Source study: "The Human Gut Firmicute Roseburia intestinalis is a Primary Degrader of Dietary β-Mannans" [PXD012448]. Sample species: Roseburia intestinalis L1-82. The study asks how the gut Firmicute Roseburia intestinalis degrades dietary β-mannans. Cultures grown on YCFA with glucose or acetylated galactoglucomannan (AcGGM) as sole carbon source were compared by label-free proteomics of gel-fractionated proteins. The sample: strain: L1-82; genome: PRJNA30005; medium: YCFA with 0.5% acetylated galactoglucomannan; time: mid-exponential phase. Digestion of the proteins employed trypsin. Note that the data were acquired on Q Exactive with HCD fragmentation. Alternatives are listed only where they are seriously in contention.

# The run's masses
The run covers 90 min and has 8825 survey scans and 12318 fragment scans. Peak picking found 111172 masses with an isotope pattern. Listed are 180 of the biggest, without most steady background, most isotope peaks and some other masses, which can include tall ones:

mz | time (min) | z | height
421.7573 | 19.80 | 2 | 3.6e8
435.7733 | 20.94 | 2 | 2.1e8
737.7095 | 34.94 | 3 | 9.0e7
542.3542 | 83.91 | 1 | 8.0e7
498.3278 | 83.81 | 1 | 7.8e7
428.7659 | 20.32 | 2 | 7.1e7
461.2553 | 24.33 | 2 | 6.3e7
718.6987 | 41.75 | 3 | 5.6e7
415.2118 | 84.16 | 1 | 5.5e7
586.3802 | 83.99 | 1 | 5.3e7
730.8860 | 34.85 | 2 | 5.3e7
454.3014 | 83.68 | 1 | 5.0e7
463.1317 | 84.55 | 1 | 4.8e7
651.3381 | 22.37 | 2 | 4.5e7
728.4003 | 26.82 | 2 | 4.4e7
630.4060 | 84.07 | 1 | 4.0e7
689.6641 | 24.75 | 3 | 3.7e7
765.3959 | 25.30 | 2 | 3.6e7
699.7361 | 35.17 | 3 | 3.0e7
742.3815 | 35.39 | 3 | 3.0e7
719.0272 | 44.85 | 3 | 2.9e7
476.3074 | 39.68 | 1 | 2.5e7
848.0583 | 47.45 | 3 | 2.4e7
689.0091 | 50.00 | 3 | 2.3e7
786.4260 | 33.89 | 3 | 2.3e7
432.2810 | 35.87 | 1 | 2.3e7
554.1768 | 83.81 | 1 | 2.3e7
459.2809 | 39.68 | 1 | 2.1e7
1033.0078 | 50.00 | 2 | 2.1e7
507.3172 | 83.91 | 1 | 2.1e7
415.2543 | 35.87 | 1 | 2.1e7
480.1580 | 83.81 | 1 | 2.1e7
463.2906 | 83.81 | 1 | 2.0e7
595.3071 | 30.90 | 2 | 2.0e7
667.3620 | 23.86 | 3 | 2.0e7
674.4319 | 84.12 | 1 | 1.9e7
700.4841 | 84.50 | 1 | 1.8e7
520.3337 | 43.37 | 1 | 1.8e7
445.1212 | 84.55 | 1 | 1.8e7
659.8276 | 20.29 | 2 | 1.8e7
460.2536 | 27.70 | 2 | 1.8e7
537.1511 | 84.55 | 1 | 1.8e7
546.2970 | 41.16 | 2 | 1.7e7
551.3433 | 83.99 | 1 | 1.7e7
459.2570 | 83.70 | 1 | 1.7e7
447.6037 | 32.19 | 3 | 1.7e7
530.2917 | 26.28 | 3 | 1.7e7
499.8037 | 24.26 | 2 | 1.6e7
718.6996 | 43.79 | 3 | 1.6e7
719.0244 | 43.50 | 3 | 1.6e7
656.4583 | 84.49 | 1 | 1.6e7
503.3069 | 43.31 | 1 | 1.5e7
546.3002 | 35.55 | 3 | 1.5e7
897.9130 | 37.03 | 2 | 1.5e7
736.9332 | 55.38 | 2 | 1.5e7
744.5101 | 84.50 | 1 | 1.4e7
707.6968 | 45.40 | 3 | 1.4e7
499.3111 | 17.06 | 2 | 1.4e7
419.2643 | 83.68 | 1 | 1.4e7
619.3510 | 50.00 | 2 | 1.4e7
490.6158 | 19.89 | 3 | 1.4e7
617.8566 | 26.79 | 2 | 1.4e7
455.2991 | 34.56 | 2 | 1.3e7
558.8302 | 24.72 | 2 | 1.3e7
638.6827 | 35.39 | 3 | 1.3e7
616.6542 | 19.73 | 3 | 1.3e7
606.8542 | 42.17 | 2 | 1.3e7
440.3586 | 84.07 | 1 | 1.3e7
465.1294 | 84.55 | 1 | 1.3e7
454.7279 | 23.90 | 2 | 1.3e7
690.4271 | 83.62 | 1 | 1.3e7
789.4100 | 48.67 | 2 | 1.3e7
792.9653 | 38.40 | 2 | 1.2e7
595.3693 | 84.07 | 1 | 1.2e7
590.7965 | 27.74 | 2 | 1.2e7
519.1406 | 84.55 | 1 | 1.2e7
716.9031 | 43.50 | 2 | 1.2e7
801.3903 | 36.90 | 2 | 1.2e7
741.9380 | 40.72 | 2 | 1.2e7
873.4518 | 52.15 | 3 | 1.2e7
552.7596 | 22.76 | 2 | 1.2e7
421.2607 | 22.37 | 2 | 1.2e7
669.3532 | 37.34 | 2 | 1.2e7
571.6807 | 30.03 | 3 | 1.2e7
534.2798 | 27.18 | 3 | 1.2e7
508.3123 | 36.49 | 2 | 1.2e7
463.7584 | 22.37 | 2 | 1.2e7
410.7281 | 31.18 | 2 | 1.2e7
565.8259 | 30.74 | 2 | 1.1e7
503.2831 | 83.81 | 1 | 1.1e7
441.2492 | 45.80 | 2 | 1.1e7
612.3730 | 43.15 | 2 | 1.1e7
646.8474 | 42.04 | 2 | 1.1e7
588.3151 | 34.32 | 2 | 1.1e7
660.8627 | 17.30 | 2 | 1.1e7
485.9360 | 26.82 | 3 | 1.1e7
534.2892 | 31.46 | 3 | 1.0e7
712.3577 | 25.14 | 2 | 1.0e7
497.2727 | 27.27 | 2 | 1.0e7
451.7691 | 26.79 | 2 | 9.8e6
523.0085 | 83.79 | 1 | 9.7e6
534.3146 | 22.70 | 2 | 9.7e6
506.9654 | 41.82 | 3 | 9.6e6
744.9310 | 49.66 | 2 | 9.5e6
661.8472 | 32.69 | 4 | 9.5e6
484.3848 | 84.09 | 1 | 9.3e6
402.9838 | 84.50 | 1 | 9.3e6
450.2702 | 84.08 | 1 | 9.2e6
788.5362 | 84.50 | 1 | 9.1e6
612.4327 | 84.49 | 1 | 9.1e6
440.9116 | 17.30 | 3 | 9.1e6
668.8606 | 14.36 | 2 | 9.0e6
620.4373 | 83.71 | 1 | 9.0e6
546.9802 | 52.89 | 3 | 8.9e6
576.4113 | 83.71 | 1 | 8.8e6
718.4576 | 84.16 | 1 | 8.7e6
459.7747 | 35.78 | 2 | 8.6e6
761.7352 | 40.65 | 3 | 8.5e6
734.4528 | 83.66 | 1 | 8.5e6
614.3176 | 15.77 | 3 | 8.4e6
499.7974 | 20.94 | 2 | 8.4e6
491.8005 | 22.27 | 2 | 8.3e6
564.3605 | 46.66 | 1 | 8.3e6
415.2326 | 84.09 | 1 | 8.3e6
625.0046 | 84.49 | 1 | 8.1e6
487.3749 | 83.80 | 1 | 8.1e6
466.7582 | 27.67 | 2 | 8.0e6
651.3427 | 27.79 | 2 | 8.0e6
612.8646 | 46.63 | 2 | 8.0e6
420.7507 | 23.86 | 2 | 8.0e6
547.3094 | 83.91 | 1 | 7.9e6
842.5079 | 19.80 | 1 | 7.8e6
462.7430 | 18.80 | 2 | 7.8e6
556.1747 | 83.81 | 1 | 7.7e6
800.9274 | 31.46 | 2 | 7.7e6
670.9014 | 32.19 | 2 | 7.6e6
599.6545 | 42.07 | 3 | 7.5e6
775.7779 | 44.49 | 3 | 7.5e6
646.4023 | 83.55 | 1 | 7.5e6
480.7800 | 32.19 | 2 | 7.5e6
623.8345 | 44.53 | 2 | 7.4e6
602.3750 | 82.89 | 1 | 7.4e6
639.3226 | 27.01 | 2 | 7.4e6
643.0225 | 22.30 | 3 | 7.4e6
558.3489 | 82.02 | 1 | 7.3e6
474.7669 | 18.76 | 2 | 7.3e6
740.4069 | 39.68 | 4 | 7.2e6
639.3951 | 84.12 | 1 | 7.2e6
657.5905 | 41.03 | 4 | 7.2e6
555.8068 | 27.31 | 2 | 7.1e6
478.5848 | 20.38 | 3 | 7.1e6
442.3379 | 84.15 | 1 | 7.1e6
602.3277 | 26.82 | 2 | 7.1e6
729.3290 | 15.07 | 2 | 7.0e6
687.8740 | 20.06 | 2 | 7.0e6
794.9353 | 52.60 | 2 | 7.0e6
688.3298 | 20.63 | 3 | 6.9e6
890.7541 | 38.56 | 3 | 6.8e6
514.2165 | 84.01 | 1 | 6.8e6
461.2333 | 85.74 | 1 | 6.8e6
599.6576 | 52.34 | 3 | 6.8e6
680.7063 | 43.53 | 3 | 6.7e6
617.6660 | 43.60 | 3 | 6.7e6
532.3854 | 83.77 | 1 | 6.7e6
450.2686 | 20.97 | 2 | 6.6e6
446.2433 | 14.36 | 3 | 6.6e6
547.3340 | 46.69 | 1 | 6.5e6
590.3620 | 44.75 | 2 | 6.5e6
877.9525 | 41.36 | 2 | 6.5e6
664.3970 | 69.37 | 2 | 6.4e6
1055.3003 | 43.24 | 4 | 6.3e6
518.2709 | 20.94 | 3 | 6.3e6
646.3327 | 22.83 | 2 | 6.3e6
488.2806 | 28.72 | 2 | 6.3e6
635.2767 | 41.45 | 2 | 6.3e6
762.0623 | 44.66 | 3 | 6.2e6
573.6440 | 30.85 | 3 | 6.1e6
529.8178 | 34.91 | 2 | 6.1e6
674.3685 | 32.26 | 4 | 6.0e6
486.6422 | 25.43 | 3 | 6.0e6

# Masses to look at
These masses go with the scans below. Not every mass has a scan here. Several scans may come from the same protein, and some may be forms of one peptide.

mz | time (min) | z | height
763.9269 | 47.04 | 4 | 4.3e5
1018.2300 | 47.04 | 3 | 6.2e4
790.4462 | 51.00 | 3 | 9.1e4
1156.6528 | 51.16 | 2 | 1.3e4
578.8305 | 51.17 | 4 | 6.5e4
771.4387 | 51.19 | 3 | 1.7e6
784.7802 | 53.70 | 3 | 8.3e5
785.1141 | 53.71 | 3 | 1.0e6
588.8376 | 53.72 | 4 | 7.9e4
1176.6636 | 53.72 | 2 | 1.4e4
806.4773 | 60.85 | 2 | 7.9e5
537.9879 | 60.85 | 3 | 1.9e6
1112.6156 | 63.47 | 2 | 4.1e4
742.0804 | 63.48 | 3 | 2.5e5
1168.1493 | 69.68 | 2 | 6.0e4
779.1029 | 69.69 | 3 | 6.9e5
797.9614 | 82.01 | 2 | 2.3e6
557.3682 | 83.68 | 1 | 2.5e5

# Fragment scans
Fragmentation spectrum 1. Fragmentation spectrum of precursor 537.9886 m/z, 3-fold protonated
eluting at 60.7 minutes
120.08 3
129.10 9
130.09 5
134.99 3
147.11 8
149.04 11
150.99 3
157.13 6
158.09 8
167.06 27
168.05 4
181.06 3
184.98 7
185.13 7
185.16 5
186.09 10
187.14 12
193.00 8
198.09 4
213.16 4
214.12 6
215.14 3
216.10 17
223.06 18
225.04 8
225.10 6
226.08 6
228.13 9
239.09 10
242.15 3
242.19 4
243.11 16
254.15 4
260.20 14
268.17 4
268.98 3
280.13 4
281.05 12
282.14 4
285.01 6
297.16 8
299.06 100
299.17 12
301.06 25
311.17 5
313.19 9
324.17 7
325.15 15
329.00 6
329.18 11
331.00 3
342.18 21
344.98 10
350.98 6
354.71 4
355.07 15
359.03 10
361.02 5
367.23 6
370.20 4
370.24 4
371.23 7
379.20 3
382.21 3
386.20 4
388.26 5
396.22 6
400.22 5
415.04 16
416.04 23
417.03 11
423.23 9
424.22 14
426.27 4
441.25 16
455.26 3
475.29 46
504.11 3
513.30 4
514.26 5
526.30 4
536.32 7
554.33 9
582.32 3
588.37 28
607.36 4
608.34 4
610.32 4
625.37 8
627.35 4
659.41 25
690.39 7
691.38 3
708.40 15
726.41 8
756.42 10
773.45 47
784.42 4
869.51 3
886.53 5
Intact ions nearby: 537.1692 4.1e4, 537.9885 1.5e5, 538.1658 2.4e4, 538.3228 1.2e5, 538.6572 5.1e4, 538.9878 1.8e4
Top candidate: QNVVLATINALSQLK - confident
Source protein: Small ribosomal subunit protein uS5 (rpsE, C7GCY7)
Explained peaks: 129.10 = y1-H2O, 130.09 = y1-NH3, 147.11 = y1, 225.10 = b2-H2O, 226.08 = b2-NH3, 242.19 = y2-H2O, 243.11 = b2, 260.20 = y2, 299.17 = int INA, 311.17 = int TIN-H2O, 313.19 = int NVV, 324.17 = b3-H2O, 325.15 = b3-NH3, 329.18 = int TIN, 342.18 = b3, 370.24 = y3-H2O, 371.23 = y3-NH3, 386.20 = int NALS, 388.26 = y3, 400.22 = int ATIN, 423.23 = b4-H2O, 424.22 = b4-NH3, 426.27 = int NVVL, 441.25 = b4, 475.29 = y4, 536.32 = b5-H2O, 554.33 = b5, 588.37 = y5, 607.36 = b6-H2O, 608.34 = b6-NH3, 625.37 = b6, 659.41 = y6, 708.40 = b7-H2O, 726.41 = b7, 756.42 = y7-NH3, 773.45 = y7, 869.51 = y8-NH3, 886.53 = y8

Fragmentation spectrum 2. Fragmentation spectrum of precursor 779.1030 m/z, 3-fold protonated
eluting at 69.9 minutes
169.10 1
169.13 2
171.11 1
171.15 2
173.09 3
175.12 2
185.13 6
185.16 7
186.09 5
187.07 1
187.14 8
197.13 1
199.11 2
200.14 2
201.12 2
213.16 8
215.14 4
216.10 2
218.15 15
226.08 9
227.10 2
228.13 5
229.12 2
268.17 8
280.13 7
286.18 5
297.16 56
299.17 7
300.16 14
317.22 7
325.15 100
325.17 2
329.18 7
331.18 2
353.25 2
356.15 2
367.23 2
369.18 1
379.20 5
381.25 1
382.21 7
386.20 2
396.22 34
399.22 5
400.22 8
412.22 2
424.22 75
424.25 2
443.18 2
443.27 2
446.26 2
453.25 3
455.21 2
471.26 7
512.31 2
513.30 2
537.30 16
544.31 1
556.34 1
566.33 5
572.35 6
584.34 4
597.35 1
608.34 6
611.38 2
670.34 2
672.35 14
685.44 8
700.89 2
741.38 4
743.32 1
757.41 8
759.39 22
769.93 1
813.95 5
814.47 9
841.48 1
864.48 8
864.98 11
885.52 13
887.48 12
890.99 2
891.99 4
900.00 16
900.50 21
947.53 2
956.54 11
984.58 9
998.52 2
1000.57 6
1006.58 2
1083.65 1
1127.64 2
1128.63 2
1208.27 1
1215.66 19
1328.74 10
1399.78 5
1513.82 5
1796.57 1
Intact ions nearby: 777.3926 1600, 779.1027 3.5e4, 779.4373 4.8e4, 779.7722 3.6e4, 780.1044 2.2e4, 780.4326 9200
Top candidate: (pyro)-QNVVLATINALSQLKSPEEVAK - confident
Source protein: Small ribosomal subunit protein uS5 (rpsE, C7GCY7)
Explained peaks: 171.11 = int VA, 173.09 = int AT, 185.13 = int LA, 185.16 = int VL-CO, 186.09 = int NA, 187.14 = int TI-CO, 197.13 = int TI-H2O, 199.11 = int PE-CO, 200.14 = y2-H2O, 201.12 = y2-NH3, 213.16 = int VL, 215.14 = int TI, 216.10 = int SQ, 218.15 = y2, 226.08 = b2, 227.10 = int PE, 228.13 = int IN, 229.12 = int EV, 268.17 = int LAT-H2O, 286.18 = int LAT, 297.16 = a3, 299.17 = int INA, 300.16 = int EVA, 317.22 = y3, 325.15 = b3, 329.18 = int TIN, 356.15 = int PEE, 386.20 = int NALS, 396.22 = a4, 400.22 = int ATIN, 424.22 = b4, 443.18 = int SPEE, 446.26 = y4, 455.21 = int PEEV, 537.30 = b5, 608.34 = b6, 672.35 = y6, 741.38 = y7-H2O, 757.41 = y14 2+, 759.39 = y7, 813.95 = y15 2+, 864.48 = y16 2+, 864.98 = y16 2+ iso1, 887.48 = y8, 890.99 = y17-H2O 2+, 900.00 = y17 2+, 900.50 = y17 2+ iso1, 947.53 = y18-H2O 2+, 956.54 = y18 2+, 1000.57 = y9, 1128.63 = y10, 1215.66 = y11, 1328.74 = y12, 1399.78 = y13, 1513.82 = y14

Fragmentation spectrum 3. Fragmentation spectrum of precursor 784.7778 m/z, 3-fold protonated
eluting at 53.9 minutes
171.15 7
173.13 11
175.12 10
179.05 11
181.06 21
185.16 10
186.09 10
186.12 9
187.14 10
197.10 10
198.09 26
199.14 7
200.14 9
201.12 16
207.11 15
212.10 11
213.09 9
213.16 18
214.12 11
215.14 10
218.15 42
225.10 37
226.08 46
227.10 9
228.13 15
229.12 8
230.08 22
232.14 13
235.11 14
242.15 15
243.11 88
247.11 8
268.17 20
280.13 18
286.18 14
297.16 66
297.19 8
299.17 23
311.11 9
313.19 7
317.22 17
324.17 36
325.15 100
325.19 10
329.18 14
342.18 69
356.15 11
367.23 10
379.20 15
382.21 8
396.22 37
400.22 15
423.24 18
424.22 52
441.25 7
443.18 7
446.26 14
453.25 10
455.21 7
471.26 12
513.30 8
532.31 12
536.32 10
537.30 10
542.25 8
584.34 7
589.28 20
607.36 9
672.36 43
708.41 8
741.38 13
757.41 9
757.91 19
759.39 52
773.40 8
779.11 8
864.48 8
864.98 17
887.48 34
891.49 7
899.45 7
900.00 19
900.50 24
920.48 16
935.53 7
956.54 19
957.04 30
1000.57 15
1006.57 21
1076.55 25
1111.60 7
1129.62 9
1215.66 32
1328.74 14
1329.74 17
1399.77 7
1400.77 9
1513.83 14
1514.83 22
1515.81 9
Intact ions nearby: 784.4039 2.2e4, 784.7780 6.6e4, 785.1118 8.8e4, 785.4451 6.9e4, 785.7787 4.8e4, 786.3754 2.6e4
Against scan 2, this peptide measures about 17.02 Da heavier. Recurring here: scan 2's y11, y12, y13, y14, y14 2+, y16 2+, y17 2+ and y18 2+. Moved by the same mass: that scan's b2 to 243.11, b3 to 342.18, b4 to 441.25.
Top candidate: QNVVLATINALSQLKSPEEVAK - confident
Source protein: Small ribosomal subunit protein uS5 (rpsE, C7GCY7)
Explained peaks: 171.15 = int VV-CO, 185.16 = int VL-CO, 186.09 = int NA, 186.12 = int NV-CO, 187.14 = int TI-CO, 199.14 = int VV, 200.14 = y2-H2O, 201.12 = y2-NH3, 213.16 = int VL, 214.12 = int NV, 215.14 = int TI, 218.15 = y2, 225.10 = b2-H2O, 226.08 = b2-NH3, 227.10 = int PE, 228.13 = int IN, 229.12 = int EV, 242.15 = int QL, 243.11 = b2, 268.17 = int LAT-H2O, 286.18 = int LAT, 299.17 = int INA, 313.19 = int NVV, 317.22 = y3, 324.17 = b3-H2O, 325.15 = b3-NH3, 329.18 = int TIN, 342.18 = b3, 356.15 = int PEE, 400.22 = int ATIN, 423.24 = b4-H2O, 424.22 = b4-NH3, 441.25 = b4, 443.18 = int SPEE, 446.26 = y4, 455.21 = int PEEV, 536.32 = b5-H2O, 537.30 = b5-NH3, 607.36 = b6-H2O, 672.36 = y6, 708.41 = b7-H2O, 741.38 = y7-H2O, 757.41 = y14 2+, 759.39 = y7, 779.11 = precursor-NH3 3+, 864.48 = y16 2+, 887.48 = y8, 891.49 = y17-NH3 2+, 900.00 = y17 2+, 900.50 = y17 2+ iso1, 935.53 = b9-H2O, 956.54 = y18 2+, 957.04 = y18 2+ iso1, 1000.57 = y9, 1006.57 = b10-H2O, 1111.60 = y10-NH3, 1215.66 = y11, 1328.74 = y12, 1329.74 = y12 iso1, 1399.77 = y13, 1400.77 = y13 iso1, 1513.83 = y14, 1514.83 = y14 iso1

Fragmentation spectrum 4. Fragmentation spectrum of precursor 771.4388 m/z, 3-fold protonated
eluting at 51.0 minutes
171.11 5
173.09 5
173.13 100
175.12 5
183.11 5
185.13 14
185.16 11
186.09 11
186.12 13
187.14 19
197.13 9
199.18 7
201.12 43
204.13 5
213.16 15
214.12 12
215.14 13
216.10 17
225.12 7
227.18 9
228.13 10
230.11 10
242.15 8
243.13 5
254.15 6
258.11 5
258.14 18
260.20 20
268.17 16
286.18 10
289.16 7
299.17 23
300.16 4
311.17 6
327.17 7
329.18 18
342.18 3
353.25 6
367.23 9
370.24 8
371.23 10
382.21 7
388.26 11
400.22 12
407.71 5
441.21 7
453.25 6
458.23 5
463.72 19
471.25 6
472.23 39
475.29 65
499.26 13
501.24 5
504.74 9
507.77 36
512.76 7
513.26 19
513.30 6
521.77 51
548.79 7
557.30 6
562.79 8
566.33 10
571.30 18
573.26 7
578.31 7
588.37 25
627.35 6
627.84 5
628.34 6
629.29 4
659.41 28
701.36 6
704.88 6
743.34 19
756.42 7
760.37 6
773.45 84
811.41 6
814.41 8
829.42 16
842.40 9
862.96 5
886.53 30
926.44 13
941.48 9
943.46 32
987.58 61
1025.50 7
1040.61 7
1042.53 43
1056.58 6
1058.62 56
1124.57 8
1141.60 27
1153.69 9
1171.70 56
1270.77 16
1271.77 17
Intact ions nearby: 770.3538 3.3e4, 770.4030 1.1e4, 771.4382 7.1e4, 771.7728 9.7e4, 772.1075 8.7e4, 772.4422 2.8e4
Compared with scan 1, the neutral mass is about 700.35 Da heavier. Recurring here: that scan's y2, y3, y4, y5, y6, y7 and y8. Shifted by that mass: scan 1's b2 to 943.46 (b9 here), b3 to 1042.53 (b10 here), b4 to 1141.60 (b11 here).
Top candidate: SLGSNNKQNVVLATINALSQLK - confident
Source protein: Small ribosomal subunit protein uS5 (rpsE, C7GCY7)
Explained peaks: 171.11 = int LG, 173.09 = int AT, 173.13 = a2, 183.11 = b2-H2O, 185.13 = int LA, 185.16 = int VL-CO, 186.09 = int NA, 186.12 = int NV-CO, 187.14 = int TI-CO, 197.13 = int TI-H2O, 201.12 = b2, 213.16 = int VL, 214.12 = int NV, 215.14 = int TI, 216.10 = int SQ, 228.13 = int IN, 242.15 = int QL, 258.14 = b3, 260.20 = y2, 286.18 = y5-NH3 2+, 299.17 = int INA, 311.17 = int TIN-H2O, 327.17 = b4-H2O, 329.18 = int TIN, 342.18 = b7-H2O 2+, 370.24 = y3-H2O, 371.23 = y3-NH3, 388.26 = y3, 400.22 = int ATIN, 441.21 = b5-H2O, 463.72 = b9-NH3 2+, 472.23 = b9 2+, 475.29 = y4, 512.76 = b10-H2O 2+, 513.26 = b10-NH3 2+, 521.77 = b10 2+, 562.79 = b11-NH3 2+, 571.30 = b11 2+, 573.26 = b6, 588.37 = y5, 627.84 = b12 2+, 628.34 = b12 2+ iso1, 659.41 = y6, 701.36 = b7, 704.88 = b14-H2O 2+, 756.42 = y7-NH3, 773.45 = y7, 811.41 = b8-H2O, 829.42 = b8, 886.53 = y8, 926.44 = b9-NH3, 943.46 = b9, 987.58 = y9, 1025.50 = b10-NH3, 1040.61 = y10-H2O, 1042.53 = b10, 1058.62 = y10, 1124.57 = b11-NH3, 1141.60 = b11, 1153.69 = y11-H2O, 1171.70 = y11, 1270.77 = y12, 1271.77 = y12 iso1

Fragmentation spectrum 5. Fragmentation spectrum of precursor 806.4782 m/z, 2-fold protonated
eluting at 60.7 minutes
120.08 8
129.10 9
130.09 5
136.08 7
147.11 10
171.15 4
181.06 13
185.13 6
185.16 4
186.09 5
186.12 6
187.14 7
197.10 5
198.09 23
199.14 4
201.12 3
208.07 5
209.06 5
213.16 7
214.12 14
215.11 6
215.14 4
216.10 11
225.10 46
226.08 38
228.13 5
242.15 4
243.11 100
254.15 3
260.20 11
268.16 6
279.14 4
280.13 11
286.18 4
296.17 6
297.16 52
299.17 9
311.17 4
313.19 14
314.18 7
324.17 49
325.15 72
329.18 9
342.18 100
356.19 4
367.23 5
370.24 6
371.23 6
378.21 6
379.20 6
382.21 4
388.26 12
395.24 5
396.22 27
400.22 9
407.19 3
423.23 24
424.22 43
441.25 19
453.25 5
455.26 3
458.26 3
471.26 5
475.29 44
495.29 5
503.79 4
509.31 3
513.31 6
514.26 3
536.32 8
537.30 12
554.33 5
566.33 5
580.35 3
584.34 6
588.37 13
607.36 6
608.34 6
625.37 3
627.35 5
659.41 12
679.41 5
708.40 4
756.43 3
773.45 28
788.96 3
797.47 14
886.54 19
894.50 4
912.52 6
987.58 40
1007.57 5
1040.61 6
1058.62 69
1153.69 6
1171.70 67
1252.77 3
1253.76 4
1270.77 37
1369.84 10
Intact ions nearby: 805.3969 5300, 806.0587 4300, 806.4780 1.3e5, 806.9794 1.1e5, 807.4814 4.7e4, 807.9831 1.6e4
The same neutral mass as scan 1, at another charge and at about the same time. Shared peaks include scan 1's y1, y2, y3, y4, y5, y6, y7 and y8.
Top candidate: QNVVLATINALSQLK - confident
Source protein: Small ribosomal subunit protein uS5 (rpsE, C7GCY7)
Explained peaks: 129.10 = y1-H2O, 130.09 = y1-NH3, 147.11 = y1, 171.15 = int VV-CO, 185.13 = int LA, 185.16 = int VL-CO, 186.09 = int NA, 186.12 = int NV-CO, 187.14 = int TI-CO, 198.09 = int SQ-H2O, 199.14 = int VV, 201.12 = int LS, 213.16 = int VL, 214.12 = int NV, 215.11 = a2, 215.14 = int TI, 216.10 = int SQ, 225.10 = b2-H2O, 226.08 = b2-NH3, 228.13 = int IN, 242.15 = int QL, 243.11 = b2, 260.20 = y2, 268.16 = int LAT-H2O, 286.18 = int LAT, 299.17 = int INA, 311.17 = int TIN-H2O, 313.19 = int NVV, 314.18 = a3, 324.17 = b3-H2O, 325.15 = b3-NH3, 329.18 = int TIN, 342.18 = b3, 370.24 = y3-H2O, 371.23 = y3-NH3, 388.26 = y3, 400.22 = int ATIN, 423.23 = b4-H2O, 424.22 = b4-NH3, 441.25 = b4, 458.26 = y4-NH3, 475.29 = y4, 536.32 = b5-H2O, 537.30 = b5-NH3, 554.33 = b5, 588.37 = y5, 607.36 = b6-H2O, 608.34 = b6-NH3, 625.37 = b6, 659.41 = y6, 708.40 = b7-H2O, 756.43 = y7-NH3, 773.45 = y7, 797.47 = precursor-H2O 2+, 886.54 = y8, 987.58 = y9, 1040.61 = y10-H2O, 1058.62 = y10, 1153.69 = y11-H2O, 1171.70 = y11, 1252.77 = y12-H2O, 1253.76 = y12-NH3, 1270.77 = y12, 1369.84 = y13

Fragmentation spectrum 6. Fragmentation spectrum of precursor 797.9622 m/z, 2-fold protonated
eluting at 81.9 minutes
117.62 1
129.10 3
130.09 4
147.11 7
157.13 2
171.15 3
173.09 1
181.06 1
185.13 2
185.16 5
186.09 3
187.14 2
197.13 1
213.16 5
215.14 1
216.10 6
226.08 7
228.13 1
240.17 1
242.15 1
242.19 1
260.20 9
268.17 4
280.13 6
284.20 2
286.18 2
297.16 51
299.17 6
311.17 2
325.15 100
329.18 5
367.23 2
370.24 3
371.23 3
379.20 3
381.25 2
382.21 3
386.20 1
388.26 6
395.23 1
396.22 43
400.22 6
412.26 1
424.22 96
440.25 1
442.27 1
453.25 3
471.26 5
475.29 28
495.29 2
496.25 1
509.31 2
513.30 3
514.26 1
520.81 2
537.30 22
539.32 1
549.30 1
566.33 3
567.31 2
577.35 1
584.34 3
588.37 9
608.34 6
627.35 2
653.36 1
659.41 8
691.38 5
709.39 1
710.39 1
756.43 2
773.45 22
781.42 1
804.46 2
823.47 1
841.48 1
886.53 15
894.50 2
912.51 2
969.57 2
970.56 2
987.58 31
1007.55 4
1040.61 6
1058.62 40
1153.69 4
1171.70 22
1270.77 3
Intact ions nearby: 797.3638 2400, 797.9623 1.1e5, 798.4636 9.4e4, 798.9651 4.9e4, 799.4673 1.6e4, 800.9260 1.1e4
Relative to scan 5, this peptide measures about 17.03 Da lighter. The peaks in common include scan 5's y5, y6, y7, y8, y9, y10, y11 and y12. Moved by the same mass: that scan's b2 to 226.08, b3 to 325.15, b4 to 424.22, b5 to 537.30, b6 to 608.34.
Top candidate: (pyro)-QNVVLATINALSQLK - confident
Source protein: Small ribosomal subunit protein uS5 (rpsE, C7GCY7)
Explained peaks: 129.10 = y1-H2O, 130.09 = y1-NH3, 147.11 = y1, 157.13 = int LA-CO, 173.09 = int AT, 185.13 = int LA, 185.16 = int VL-CO, 186.09 = int NA, 187.14 = int TI-CO, 197.13 = int TI-H2O, 213.16 = int VL, 215.14 = int TI, 216.10 = int SQ, 226.08 = b2, 228.13 = int IN, 242.15 = int QL, 242.19 = y2-H2O, 260.20 = y2, 268.17 = int LAT-H2O, 284.20 = int VLA, 286.18 = int LAT, 297.16 = a3, 299.17 = int INA, 311.17 = int TIN-H2O, 325.15 = b3, 329.18 = int TIN, 370.24 = y3-H2O, 371.23 = y3-NH3, 386.20 = int NALS, 388.26 = y3, 396.22 = a4, 400.22 = int ATIN, 412.26 = int INAL, 424.22 = b4, 442.27 = int LSQL, 475.29 = y4, 509.31 = a5, 520.81 = y10-H2O 2+, 537.30 = b5, 577.35 = y11-H2O 2+, 588.37 = y5, 608.34 = b6, 659.41 = y6, 691.38 = b7-H2O, 709.39 = b7, 756.43 = y7-NH3, 773.45 = y7, 804.46 = b8-H2O, 886.53 = y8, 969.57 = y9-H2O, 970.56 = y9-NH3, 987.58 = y9, 1007.55 = b10, 1040.61 = y10-H2O, 1058.62 = y10, 1153.69 = y11-H2O, 1171.70 = y11, 1270.77 = y12

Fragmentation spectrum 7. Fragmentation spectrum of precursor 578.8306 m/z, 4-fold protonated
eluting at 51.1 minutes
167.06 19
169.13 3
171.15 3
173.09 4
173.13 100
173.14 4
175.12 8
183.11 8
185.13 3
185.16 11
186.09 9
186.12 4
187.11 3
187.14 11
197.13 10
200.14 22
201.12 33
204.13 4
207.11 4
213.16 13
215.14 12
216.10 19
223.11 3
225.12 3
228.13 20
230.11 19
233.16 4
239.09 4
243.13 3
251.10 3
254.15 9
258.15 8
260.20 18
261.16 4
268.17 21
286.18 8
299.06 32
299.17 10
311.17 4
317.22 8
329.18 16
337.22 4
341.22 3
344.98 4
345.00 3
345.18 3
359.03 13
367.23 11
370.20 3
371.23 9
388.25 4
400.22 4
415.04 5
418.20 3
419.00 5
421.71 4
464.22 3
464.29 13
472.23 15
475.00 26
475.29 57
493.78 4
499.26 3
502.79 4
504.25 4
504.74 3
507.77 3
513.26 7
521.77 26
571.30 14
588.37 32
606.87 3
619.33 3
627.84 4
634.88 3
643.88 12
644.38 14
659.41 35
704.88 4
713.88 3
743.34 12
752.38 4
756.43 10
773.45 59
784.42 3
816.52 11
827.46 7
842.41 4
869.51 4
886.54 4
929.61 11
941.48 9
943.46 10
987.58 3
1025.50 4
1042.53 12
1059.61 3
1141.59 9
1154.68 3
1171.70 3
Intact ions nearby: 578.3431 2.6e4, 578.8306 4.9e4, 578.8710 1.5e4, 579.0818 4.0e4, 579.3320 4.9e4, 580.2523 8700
Same neutral mass as scan 4, at another charge and at about the same time. The peaks in common include that scan's y3, y4, y5, y6, y7, y8, y9 and y11.
Top candidate: SLGSNNKQNVVLATINALSQLK - confident
Source protein: Small ribosomal subunit protein uS5 (rpsE, C7GCY7)
Explained peaks: 173.09 = int AT, 173.13 = a2, 183.11 = b2-H2O, 185.13 = int LA, 185.16 = int VL-CO, 186.09 = int NA, 187.14 = int TI-CO, 197.13 = int TI-H2O, 200.14 = int IN-CO, 201.12 = b2, 213.16 = int VL, 215.14 = int TI, 216.10 = int SQ, 228.13 = int IN, 258.15 = b3, 260.20 = y2, 286.18 = y5-NH3 2+, 299.17 = int INA, 311.17 = int TIN-H2O, 329.18 = int TIN, 345.18 = b4, 371.23 = y3-NH3, 388.25 = y3, 400.22 = int ATIN, 472.23 = b9 2+, 475.29 = y4, 513.26 = b10-NH3 2+, 521.77 = b10 2+, 571.30 = b11 2+, 588.37 = y5, 619.33 = b12-NH3 2+, 627.84 = b12 2+, 659.41 = y6, 704.88 = b14-H2O 2+, 713.88 = b14 2+, 756.43 = y7-NH3, 773.45 = y7, 869.51 = y8-NH3, 886.54 = y8, 943.46 = b9, 987.58 = y9, 1025.50 = b10-NH3, 1042.53 = b10, 1141.59 = b11, 1154.68 = y11-NH3, 1171.70 = y11

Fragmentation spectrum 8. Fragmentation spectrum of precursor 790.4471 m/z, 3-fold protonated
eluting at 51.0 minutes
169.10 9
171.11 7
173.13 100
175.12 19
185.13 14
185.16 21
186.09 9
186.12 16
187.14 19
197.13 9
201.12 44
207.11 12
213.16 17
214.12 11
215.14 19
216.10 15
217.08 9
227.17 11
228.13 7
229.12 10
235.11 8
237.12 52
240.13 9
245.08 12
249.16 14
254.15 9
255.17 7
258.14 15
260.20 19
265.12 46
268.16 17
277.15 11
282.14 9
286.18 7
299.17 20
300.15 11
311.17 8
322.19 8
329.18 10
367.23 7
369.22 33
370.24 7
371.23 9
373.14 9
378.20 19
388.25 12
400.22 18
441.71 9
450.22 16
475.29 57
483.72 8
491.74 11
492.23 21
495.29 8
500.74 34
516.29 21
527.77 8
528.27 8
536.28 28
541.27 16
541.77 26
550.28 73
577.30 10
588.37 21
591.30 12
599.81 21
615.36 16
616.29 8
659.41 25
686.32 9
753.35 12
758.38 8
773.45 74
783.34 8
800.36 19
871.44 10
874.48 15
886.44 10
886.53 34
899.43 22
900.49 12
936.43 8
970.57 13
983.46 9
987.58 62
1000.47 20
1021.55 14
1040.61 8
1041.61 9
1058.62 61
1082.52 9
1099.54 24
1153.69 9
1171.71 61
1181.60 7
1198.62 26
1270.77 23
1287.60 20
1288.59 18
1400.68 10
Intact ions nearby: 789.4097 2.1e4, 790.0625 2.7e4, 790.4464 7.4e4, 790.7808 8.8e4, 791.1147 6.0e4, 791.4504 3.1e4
Against scan 4, this peptide measures about 57.02 Da heavier. The peaks in common include that scan's y5, y6, y7, y8, y9, y10, y11 and y12. Moved by the same mass, divided by the ion's charge: scan 4's b7 to 758.38, b8 to 886.44, b9 to 1000.47, b9 2+ to 500.74, b10 to 1099.54.
Top candidate: SLGSNNK(cam)QNVVLATINALSQLK - leaning
Source protein: Small ribosomal subunit protein uS5 (rpsE, C7GCY7), if the peptide is right
Explained peaks: 171.11 = int LG, 173.13 = a2, 185.13 = int LA, 185.16 = int VL-CO, 186.09 = int NA, 186.12 = int NV-CO, 187.14 = int TI-CO, 197.13 = int TI-H2O, 201.12 = b2, 213.16 = int VL, 214.12 = int NV, 215.14 = int TI, 216.10 = int SQ, 228.13 = int IN, 240.13 = b3-H2O, 258.14 = b3, 260.20 = y2, 286.18 = y5-NH3 2+, 299.17 = int INA, 311.17 = int TIN-H2O, 329.18 = int TIN, 370.24 = y3-H2O, 371.23 = y3-NH3, 388.25 = y3, 400.22 = int ATIN, 475.29 = y4, 491.74 = b9-H2O 2+, 492.23 = b9-NH3 2+, 500.74 = b9 2+, 541.27 = b10-H2O 2+, 541.77 = b10-NH3 2+, 550.28 = b10 2+, 588.37 = y5, 591.30 = b11-NH3 2+, 599.81 = b11 2+, 659.41 = y6, 758.38 = b7, 773.45 = y7, 886.44 = b8, 886.53 = y8, 983.46 = b9-NH3, 987.58 = y9, 1000.47 = b9, 1040.61 = y10-H2O, 1041.61 = y10-H2O iso1, 1058.62 = y10, 1082.52 = b10-NH3, 1099.54 = b10, 1153.69 = y11-H2O, 1171.71 = y11, 1181.60 = b11-NH3, 1198.62 = b11, 1270.77 = y12

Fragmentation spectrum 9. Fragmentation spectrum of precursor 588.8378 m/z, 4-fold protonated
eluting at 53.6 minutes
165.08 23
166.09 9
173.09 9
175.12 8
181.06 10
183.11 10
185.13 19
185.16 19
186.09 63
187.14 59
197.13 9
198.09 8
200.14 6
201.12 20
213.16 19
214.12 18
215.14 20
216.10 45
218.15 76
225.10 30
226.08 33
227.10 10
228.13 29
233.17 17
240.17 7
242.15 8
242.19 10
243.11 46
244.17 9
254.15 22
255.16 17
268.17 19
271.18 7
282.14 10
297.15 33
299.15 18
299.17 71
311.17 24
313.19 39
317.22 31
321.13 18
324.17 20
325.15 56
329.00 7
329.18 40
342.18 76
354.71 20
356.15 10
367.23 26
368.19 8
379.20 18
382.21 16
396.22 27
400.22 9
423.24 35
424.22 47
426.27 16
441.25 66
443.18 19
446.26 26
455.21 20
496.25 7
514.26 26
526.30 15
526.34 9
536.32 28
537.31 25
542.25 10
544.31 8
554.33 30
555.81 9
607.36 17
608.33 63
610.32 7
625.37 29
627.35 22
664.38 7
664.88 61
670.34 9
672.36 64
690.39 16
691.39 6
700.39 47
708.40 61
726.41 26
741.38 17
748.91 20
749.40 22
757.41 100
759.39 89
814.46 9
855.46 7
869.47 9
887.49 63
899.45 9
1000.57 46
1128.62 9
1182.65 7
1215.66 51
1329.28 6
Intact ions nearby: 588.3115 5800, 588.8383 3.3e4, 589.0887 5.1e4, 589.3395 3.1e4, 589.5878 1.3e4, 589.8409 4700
The same neutral mass as scan 3, at another charge and at about the same time. Shared peaks include that scan's y3, y4, y6, y7, y8, y9, y11 and y14 2+.
Top candidate: QNVVLATINALSQLKSPEEVAK - confident
Source protein: Small ribosomal subunit protein uS5 (rpsE, C7GCY7)
Explained peaks: 173.09 = int AT, 185.13 = int LA, 185.16 = int VL-CO, 186.09 = int NA, 187.14 = int TI-CO, 197.13 = int TI-H2O, 198.09 = int SQ-H2O, 200.14 = y2-H2O, 201.12 = y2-NH3, 213.16 = int VL, 214.12 = int NV, 215.14 = int TI, 216.10 = int SQ, 218.15 = y2, 225.10 = b2-H2O, 226.08 = b2-NH3, 227.10 = int PE, 228.13 = int IN, 242.15 = int QL, 242.19 = int LK, 243.11 = b2, 299.17 = int INA, 311.17 = int TIN-H2O, 313.19 = int NVV, 317.22 = y3, 324.17 = b3-H2O, 325.15 = b3-NH3, 329.18 = int TIN, 342.18 = b3, 356.15 = int PEE, 400.22 = int ATIN, 423.24 = b4-H2O, 424.22 = b4-NH3, 426.27 = int NVVL, 441.25 = b4, 443.18 = int SPEE, 446.26 = y4, 455.21 = int PEEV, 526.34 = a5, 536.32 = b5-H2O, 537.31 = b5-NH3, 554.33 = b5, 555.81 = y10-H2O 2+, 607.36 = b6-H2O, 608.33 = y11 2+, 625.37 = b6, 664.88 = y12 2+, 672.36 = y6, 691.39 = y13-H2O 2+, 700.39 = y13 2+, 708.40 = b7-H2O, 726.41 = b7, 741.38 = y7-H2O, 748.91 = y14-NH3 2+, 749.40 = y14-NH3 2+ iso1, 757.41 = y14 2+, 759.39 = y7, 869.47 = y8-H2O, 887.49 = y8, 1000.57 = y9, 1128.62 = y10, 1215.66 = y11

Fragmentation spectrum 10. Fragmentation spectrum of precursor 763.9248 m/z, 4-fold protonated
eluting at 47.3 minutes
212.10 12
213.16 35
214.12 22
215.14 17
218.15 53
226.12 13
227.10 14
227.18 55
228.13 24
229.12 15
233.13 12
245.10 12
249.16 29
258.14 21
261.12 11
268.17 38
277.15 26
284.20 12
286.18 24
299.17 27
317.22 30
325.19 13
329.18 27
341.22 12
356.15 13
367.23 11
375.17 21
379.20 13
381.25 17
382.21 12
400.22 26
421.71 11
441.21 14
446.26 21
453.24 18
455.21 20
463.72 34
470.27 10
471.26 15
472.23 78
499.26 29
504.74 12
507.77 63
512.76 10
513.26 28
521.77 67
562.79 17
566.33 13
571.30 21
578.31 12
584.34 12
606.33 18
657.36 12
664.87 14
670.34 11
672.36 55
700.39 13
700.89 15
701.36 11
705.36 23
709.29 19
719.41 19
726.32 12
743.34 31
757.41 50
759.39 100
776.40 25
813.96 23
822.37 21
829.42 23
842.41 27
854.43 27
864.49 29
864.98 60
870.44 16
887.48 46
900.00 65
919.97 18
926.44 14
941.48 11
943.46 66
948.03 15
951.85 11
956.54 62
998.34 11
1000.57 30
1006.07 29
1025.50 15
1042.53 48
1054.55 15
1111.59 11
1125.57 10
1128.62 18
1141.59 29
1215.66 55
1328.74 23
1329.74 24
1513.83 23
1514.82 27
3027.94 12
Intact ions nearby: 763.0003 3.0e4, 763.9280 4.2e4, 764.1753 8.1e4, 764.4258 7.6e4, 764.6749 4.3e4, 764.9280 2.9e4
Against scan 9, the neutral mass is about 700.35 Da heavier. The peaks in common include that scan's y7, y8, y9, y10, y11, y12 2+, y13 2+ and y14 2+. Shifted by that mass: scan 9's b2 to 943.46 (b9 here), b3 to 1042.53 (b10 here), b4 to 1141.59 (b11 here).
Top candidate: SLGSNNKQNVVLATINALSQLKSPEEVAK - confident
Source protein: Small ribosomal subunit protein uS5 (rpsE, C7GCY7)
Explained peaks: 213.16 = int VL, 214.12 = int NV, 215.14 = int TI, 218.15 = y2, 227.10 = int PE, 228.13 = int IN, 229.12 = int EV, 258.14 = b3, 268.17 = int LAT-H2O, 284.20 = int VLA, 286.18 = int LAT, 299.17 = int INA, 317.22 = y3, 329.18 = int TIN, 356.15 = int PEE, 400.22 = int ATIN, 441.21 = b5-H2O, 446.26 = y4, 455.21 = int PEEV, 463.72 = b9-NH3 2+, 470.27 = int KQNV, 472.23 = b9 2+, 512.76 = b10-H2O 2+, 513.26 = b10-NH3 2+, 521.77 = b10 2+, 562.79 = b11-NH3 2+, 571.30 = b11 2+, 664.87 = y12 2+, 672.36 = y6, 700.39 = y13 2+, 700.89 = y13 2+ iso1, 701.36 = b7, 757.41 = y14 2+, 759.39 = y7, 813.96 = y15 2+, 829.42 = b8, 864.49 = y16 2+, 864.98 = y16 2+ iso1, 887.48 = y8, 900.00 = y17 2+, 926.44 = b9-NH3, 943.46 = b9, 948.03 = y18-NH3 2+, 956.54 = y18 2+, 1000.57 = y9, 1006.07 = y19 2+, 1025.50 = b10-NH3, 1042.53 = b10, 1111.59 = y10-NH3, 1128.62 = y10, 1141.59 = b11, 1215.66 = y11, 1328.74 = y12, 1329.74 = y12 iso1, 1513.83 = y14

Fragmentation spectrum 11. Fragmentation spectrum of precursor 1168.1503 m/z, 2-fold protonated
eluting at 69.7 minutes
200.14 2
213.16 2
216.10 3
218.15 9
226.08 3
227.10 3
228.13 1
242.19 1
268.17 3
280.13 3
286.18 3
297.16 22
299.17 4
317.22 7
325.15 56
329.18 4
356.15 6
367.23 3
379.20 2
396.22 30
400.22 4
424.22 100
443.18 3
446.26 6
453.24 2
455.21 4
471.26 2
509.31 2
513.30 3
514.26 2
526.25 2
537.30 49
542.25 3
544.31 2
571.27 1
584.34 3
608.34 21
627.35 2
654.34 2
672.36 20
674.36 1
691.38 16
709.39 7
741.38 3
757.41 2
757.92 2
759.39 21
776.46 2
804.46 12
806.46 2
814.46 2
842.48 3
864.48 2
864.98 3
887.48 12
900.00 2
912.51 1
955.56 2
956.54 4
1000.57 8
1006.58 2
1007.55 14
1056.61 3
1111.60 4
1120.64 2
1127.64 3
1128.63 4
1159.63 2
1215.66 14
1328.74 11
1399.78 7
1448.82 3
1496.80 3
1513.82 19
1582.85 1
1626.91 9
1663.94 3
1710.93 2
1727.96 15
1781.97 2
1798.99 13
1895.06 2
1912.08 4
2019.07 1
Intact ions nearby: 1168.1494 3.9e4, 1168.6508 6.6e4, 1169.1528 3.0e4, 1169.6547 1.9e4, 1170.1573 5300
Same neutral mass as scan 2, at another charge and at about the same time. The peaks in common include that scan's y11, y12, y13, y14, y14 2+, y16 2+, y17 2+ and y18 2+.
Top candidate: (pyro)-QNVVLATINALSQLKSPEEVAK - confident
Source protein: Small ribosomal subunit protein uS5 (rpsE, C7GCY7)
Explained peaks: 200.14 = y2-H2O, 213.16 = int VL, 216.10 = int SQ, 218.15 = y2, 226.08 = b2, 227.10 = int PE, 228.13 = int IN, 242.19 = int LK, 268.17 = int LAT-H2O, 286.18 = int LAT, 297.16 = a3, 299.17 = int INA, 317.22 = y3, 325.15 = b3, 329.18 = int TIN, 356.15 = int PEE, 396.22 = a4, 400.22 = int ATIN, 424.22 = b4, 443.18 = int SPEE, 446.26 = y4, 455.21 = int PEEV, 509.31 = a5, 526.25 = int PEEVA, 537.30 = b5, 608.34 = b6, 654.34 = y6-H2O, 672.36 = y6, 691.38 = b7-H2O, 709.39 = b7, 741.38 = y7-H2O, 757.41 = y14 2+, 757.92 = y14 2+ iso1, 759.39 = y7, 804.46 = b8-H2O, 864.48 = y16 2+, 864.98 = y16 2+ iso1, 887.48 = y8, 900.00 = y17 2+, 956.54 = y18 2+, 1000.57 = y9, 1007.55 = b10, 1111.60 = y10-NH3, 1120.64 = b11, 1128.63 = y10, 1159.63 = precursor-NH3 2+, 1215.66 = y11, 1328.74 = y12, 1399.78 = y13, 1448.82 = b14, 1496.80 = y14-NH3, 1513.82 = y14, 1626.91 = y15, 1663.94 = b16, 1710.93 = y16-NH3, 1727.96 = y16, 1781.97 = y17-NH3, 1798.99 = y17, 1895.06 = y18-NH3, 1912.08 = y18, 2019.07 = b19

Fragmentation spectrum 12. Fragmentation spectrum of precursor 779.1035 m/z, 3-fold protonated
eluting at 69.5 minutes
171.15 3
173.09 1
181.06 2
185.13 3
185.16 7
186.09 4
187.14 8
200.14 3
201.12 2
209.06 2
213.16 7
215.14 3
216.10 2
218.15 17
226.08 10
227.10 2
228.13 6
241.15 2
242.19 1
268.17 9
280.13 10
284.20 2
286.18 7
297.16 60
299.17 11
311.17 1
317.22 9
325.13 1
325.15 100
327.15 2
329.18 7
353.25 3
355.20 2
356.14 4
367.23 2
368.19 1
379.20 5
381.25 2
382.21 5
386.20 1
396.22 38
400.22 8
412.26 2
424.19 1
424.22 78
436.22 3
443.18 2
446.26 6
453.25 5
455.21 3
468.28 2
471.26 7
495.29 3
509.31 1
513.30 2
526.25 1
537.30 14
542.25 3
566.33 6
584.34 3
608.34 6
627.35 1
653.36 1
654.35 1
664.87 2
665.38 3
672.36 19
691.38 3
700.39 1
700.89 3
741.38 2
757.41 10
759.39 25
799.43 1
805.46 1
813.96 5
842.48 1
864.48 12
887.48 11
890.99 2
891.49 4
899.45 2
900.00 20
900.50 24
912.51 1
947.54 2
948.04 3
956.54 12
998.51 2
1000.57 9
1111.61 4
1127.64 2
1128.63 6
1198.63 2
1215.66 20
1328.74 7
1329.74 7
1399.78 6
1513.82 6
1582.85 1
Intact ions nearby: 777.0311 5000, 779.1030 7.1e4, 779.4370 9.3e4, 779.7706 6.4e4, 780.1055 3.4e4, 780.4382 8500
Same precursor as scan 2 and at about the same time. Shared peaks include that scan's y12, y13, y14, y14 2+, y15 2+, y16 2+, y17 2+ and y18 2+.
Top candidate: (pyro)-QNVVLATINALSQLKSPEEVAK - confident
Source protein: Small ribosomal subunit protein uS5 (rpsE, C7GCY7)
Explained peaks: 173.09 = int AT, 185.13 = int LA, 185.16 = int VL-CO, 186.09 = int NA, 187.14 = int TI-CO, 200.14 = y2-H2O, 201.12 = y2-NH3, 209.06 = b2-NH3, 213.16 = int VL, 215.14 = int TI, 216.10 = int SQ, 218.15 = y2, 226.08 = b2, 227.10 = int PE, 228.13 = int IN, 242.19 = int LK, 268.17 = int LAT-H2O, 284.20 = int VLA, 286.18 = int LAT, 297.16 = a3, 299.17 = int INA, 311.17 = int TIN-H2O, 317.22 = y3, 325.15 = b3, 329.18 = int TIN, 356.14 = int PEE, 386.20 = int NALS, 396.22 = a4, 400.22 = int ATIN, 412.26 = int INAL, 424.22 = b4, 443.18 = int SPEE, 446.26 = y4, 455.21 = int PEEV, 509.31 = a5, 526.25 = int PEEVA, 537.30 = b5, 608.34 = b6, 654.35 = y6-H2O, 664.87 = y12 2+, 665.38 = y12 2+ iso1, 672.36 = y6, 691.38 = b7-H2O, 700.39 = y13 2+, 741.38 = y7-H2O, 757.41 = y14 2+, 759.39 = y7, 813.96 = y15 2+, 864.48 = y16 2+, 887.48 = y8, 890.99 = y17-H2O 2+, 891.49 = y17-H2O 2+ iso1, 900.00 = y17 2+, 900.50 = y17 2+ iso1, 947.54 = y18-H2O 2+, 948.04 = y18-NH3 2+, 956.54 = y18 2+, 1000.57 = y9, 1111.61 = y10-NH3, 1128.63 = y10, 1198.63 = y11-NH3, 1215.66 = y11, 1328.74 = y12, 1329.74 = y12 iso1, 1399.78 = y13, 1513.82 = y14

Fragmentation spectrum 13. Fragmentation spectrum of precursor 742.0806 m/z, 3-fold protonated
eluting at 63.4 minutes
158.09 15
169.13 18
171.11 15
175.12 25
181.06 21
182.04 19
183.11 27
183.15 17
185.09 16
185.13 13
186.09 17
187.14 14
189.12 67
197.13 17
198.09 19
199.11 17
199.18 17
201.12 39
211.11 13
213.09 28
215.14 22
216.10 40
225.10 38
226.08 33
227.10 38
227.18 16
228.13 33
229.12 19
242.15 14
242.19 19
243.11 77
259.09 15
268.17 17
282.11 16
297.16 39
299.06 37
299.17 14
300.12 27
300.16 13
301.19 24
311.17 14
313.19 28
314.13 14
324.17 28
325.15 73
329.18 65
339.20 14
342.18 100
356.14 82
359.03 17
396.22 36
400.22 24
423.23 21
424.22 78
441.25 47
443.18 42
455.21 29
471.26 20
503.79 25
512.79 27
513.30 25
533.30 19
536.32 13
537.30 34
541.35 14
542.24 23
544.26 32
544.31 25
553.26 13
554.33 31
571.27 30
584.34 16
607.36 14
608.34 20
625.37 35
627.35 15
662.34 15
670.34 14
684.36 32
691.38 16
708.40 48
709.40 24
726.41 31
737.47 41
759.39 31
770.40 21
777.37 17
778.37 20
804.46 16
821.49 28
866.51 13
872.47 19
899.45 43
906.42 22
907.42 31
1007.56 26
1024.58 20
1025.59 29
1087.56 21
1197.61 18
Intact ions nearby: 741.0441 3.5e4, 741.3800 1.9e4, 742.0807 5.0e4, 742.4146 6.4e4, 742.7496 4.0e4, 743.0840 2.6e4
Against scan 3, this peptide measures about 128.09 Da lighter. Shared peaks include scan 3's b2, b3 and b4. Shifted by that mass: that scan's y3 to 189.12 (y2 here), y6 to 544.26 (y5 here), y8 to 759.39 (y7 here), y9 to 872.47 (y8 here), y11 to 1087.56 (y10 here).
Top candidate: QNVVLATINALSQLKSPEEVA - confident
Source protein: Small ribosomal subunit protein uS5 (rpsE, C7GCY7)
Explained peaks: 171.11 = y2-H2O, 189.12 = y2, 225.10 = b2-H2O, 226.08 = b2-NH3, 243.11 = b2, 299.17 = int INA, 300.16 = y3-H2O, 311.17 = int TIN-H2O, 313.19 = int NVV, 314.13 = int SPE, 324.17 = b3-H2O, 325.15 = b3-NH3, 329.18 = int TIN, 342.18 = b3, 356.14 = int PEE, 400.22 = int ATIN, 423.23 = b4-H2O, 424.22 = b4-NH3, 441.25 = b4, 443.18 = int SPEE, 455.21 = int PEEV, 536.32 = b5-H2O, 537.30 = b5-NH3, 544.26 = y5, 554.33 = b5, 607.36 = b6-H2O, 608.34 = b6-NH3, 625.37 = b6, 627.35 = y12-H2O 2+, 684.36 = y13-H2O 2+, 708.40 = b7-H2O, 726.41 = b7, 759.39 = y7, 821.49 = b8-H2O, 872.47 = y8, 1007.56 = b10-NH3, 1024.58 = b10, 1087.56 = y10

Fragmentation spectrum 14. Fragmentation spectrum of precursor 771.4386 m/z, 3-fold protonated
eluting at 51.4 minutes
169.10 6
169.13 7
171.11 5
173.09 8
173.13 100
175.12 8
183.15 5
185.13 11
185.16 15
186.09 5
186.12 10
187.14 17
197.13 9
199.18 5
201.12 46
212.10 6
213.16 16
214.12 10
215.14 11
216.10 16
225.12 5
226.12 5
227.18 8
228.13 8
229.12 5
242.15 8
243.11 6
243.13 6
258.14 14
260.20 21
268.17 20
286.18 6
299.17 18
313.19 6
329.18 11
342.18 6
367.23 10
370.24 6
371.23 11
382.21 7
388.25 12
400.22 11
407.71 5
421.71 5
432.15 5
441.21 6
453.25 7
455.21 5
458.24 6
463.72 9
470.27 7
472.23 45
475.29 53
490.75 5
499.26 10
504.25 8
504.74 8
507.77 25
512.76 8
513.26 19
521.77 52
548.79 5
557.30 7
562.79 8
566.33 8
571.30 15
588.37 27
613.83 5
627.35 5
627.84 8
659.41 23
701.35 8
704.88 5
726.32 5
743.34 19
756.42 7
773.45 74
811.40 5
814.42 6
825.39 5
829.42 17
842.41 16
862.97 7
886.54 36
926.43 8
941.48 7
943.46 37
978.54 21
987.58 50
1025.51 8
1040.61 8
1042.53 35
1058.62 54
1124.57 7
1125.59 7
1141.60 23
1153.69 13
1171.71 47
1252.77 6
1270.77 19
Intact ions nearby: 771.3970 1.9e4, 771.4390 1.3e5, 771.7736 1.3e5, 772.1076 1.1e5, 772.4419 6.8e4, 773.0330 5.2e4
Same precursor as scan 4 and at about the same time. Recurring here: that scan's y5, y6, y7, y8, y9, y10, y11 and y12.
Top candidate: SLGSNNKQNVVLATINALSQLK - confident
Source protein: Small ribosomal subunit protein uS5 (rpsE, C7GCY7)
Explained peaks: 171.11 = int LG, 173.09 = int AT, 173.13 = a2, 185.13 = int LA, 185.16 = int VL-CO, 186.09 = int NA, 186.12 = int NV-CO, 187.14 = int TI-CO, 197.13 = int TI-H2O, 201.12 = b2, 213.16 = int VL, 214.12 = int NV, 215.14 = int TI, 216.10 = int SQ, 228.13 = int IN, 242.15 = int QL, 243.11 = int QN, 258.14 = b3, 260.20 = y2, 286.18 = y5-NH3 2+, 299.17 = int INA, 313.19 = int NVV, 329.18 = int TIN, 342.18 = b7-H2O 2+, 370.24 = y3-H2O, 371.23 = y3-NH3, 388.25 = y3, 400.22 = int ATIN, 441.21 = b5-H2O, 463.72 = b9-NH3 2+, 470.27 = int KQNV, 472.23 = b9 2+, 475.29 = y4, 512.76 = b10-H2O 2+, 513.26 = b10-NH3 2+, 521.77 = b10 2+, 562.79 = b11-NH3 2+, 571.30 = b11 2+, 588.37 = y5, 627.84 = b12 2+, 659.41 = y6, 701.35 = b7, 704.88 = b14-H2O 2+, 756.42 = y7-NH3, 773.45 = y7, 811.40 = b8-H2O, 829.42 = b8, 862.97 = b17 2+, 886.54 = y8, 926.43 = b9-NH3, 943.46 = b9, 987.58 = y9, 1025.51 = b10-NH3, 1040.61 = y10-H2O, 1042.53 = b10, 1058.62 = y10, 1124.57 = b11-NH3, 1141.60 = b11, 1153.69 = y11-H2O, 1171.71 = y11, 1252.77 = y12-H2O, 1270.77 = y12

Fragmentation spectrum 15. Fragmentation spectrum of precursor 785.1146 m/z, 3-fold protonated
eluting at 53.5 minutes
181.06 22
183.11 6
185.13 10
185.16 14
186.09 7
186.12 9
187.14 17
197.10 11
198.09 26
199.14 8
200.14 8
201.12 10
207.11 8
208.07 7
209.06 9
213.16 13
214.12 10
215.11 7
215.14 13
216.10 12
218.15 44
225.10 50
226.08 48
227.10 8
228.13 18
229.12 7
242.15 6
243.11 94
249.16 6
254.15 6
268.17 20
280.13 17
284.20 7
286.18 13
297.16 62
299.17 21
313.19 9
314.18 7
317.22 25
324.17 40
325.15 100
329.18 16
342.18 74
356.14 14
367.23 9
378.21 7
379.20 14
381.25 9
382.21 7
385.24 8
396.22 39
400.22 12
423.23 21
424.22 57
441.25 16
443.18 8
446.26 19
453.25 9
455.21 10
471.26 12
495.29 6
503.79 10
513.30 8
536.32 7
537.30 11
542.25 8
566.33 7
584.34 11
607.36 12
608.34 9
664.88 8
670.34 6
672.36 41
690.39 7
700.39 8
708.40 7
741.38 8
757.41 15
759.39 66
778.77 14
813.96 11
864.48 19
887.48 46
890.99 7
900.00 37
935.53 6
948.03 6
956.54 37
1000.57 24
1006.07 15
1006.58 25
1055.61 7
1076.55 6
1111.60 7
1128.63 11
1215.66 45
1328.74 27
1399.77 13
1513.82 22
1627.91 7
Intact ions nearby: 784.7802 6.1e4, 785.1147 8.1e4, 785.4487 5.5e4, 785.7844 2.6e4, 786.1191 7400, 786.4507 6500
Top candidate: QNVVLATINALSQLKSPEEVAK at M+1 - confident
Source protein: Small ribosomal subunit protein uS5 (rpsE, C7GCY7)
Explained peaks: 185.13 = int LA, 185.16 = int VL-CO, 186.09 = int NA, 186.12 = int NV-CO, 187.14 = int TI-CO, 198.09 = int SQ-H2O, 199.14 = int VV, 200.14 = y2-H2O, 201.12 = y2-NH3, 213.16 = int VL, 214.12 = int NV, 215.11 = a2, 215.14 = int TI, 216.10 = int SQ, 218.15 = y2, 225.10 = b2-H2O, 226.08 = b2-NH3, 227.10 = int PE, 228.13 = int IN, 229.12 = int EV, 242.15 = int QL, 243.11 = b2, 268.17 = int LAT-H2O, 284.20 = int VLA, 286.18 = int LAT, 299.17 = int INA, 313.19 = int NVV, 314.18 = a3, 317.22 = y3, 324.17 = b3-H2O, 325.15 = b3-NH3, 329.18 = int TIN, 342.18 = b3, 356.14 = int PEE, 385.24 = int VLAT, 400.22 = int ATIN, 423.23 = b4-H2O, 424.22 = b4-NH3, 441.25 = b4, 443.18 = int SPEE, 446.26 = y4, 455.21 = int PEEV, 536.32 = b5-H2O, 537.30 = b5-NH3, 607.36 = b6-H2O, 608.34 = y11 2+, 664.88 = y12 2+, 672.36 = y6, 700.39 = y13 2+, 708.40 = b7-H2O, 741.38 = y7-H2O, 757.41 = y14 2+, 759.39 = y7, 778.77 = precursor-H2O 3+, 813.96 = y15 2+, 864.48 = y16 2+, 887.48 = y8, 890.99 = y17-H2O 2+, 900.00 = y17 2+, 935.53 = b9-H2O, 948.03 = y18-NH3 2+, 956.54 = y18 2+, 1000.57 = y9, 1006.07 = y19 2+, 1006.58 = y19 2+ iso1, 1055.61 = y20 2+, 1111.60 = y10-NH3, 1128.63 = y10, 1215.66 = y11, 1328.74 = y12, 1399.77 = y13, 1513.82 = y14

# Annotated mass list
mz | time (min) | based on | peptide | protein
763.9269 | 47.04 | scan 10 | SLGSNNKQNVVLATINALSQLKSPEEVAK | rpsE
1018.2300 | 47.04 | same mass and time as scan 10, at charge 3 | SLGSNNKQNVVLATINALSQLKSPEEVAK | rpsE
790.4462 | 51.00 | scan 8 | SLGSNNK(cam)QNVVLATINALSQLK (uncertain) | rpsE, if the peptide is right
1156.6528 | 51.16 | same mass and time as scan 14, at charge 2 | SLGSNNKQNVVLATINALSQLK | rpsE
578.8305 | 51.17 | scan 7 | SLGSNNKQNVVLATINALSQLK | rpsE
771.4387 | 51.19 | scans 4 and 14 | SLGSNNKQNVVLATINALSQLK | rpsE
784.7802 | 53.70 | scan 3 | QNVVLATINALSQLKSPEEVAK | rpsE
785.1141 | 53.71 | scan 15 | QNVVLATINALSQLKSPEEVAK at M+1 | rpsE
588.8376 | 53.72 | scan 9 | QNVVLATINALSQLKSPEEVAK | rpsE
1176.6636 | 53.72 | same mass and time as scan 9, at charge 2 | QNVVLATINALSQLKSPEEVAK | rpsE
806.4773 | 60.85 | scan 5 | QNVVLATINALSQLK | rpsE
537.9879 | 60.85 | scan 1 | QNVVLATINALSQLK | rpsE
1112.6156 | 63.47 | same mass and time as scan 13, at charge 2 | QNVVLATINALSQLKSPEEVA | rpsE
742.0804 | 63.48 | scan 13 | QNVVLATINALSQLKSPEEVA | rpsE
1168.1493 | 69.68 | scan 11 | (pyro)-QNVVLATINALSQLKSPEEVAK | rpsE
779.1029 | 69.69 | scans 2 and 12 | (pyro)-QNVVLATINALSQLKSPEEVAK | rpsE
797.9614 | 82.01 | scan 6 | (pyro)-QNVVLATINALSQLK | rpsE
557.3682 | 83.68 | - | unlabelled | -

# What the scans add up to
- Scans 1, 2, 3, 4, 5, 6, 7, 9, 10, 11, 12, 13, 14 and 15: 5 peptides of Small ribosomal subunit protein uS5 (rpsE, C7GCY7). These scans cover residues 130-158 of its 169 residues. Scan 8 may belong here too.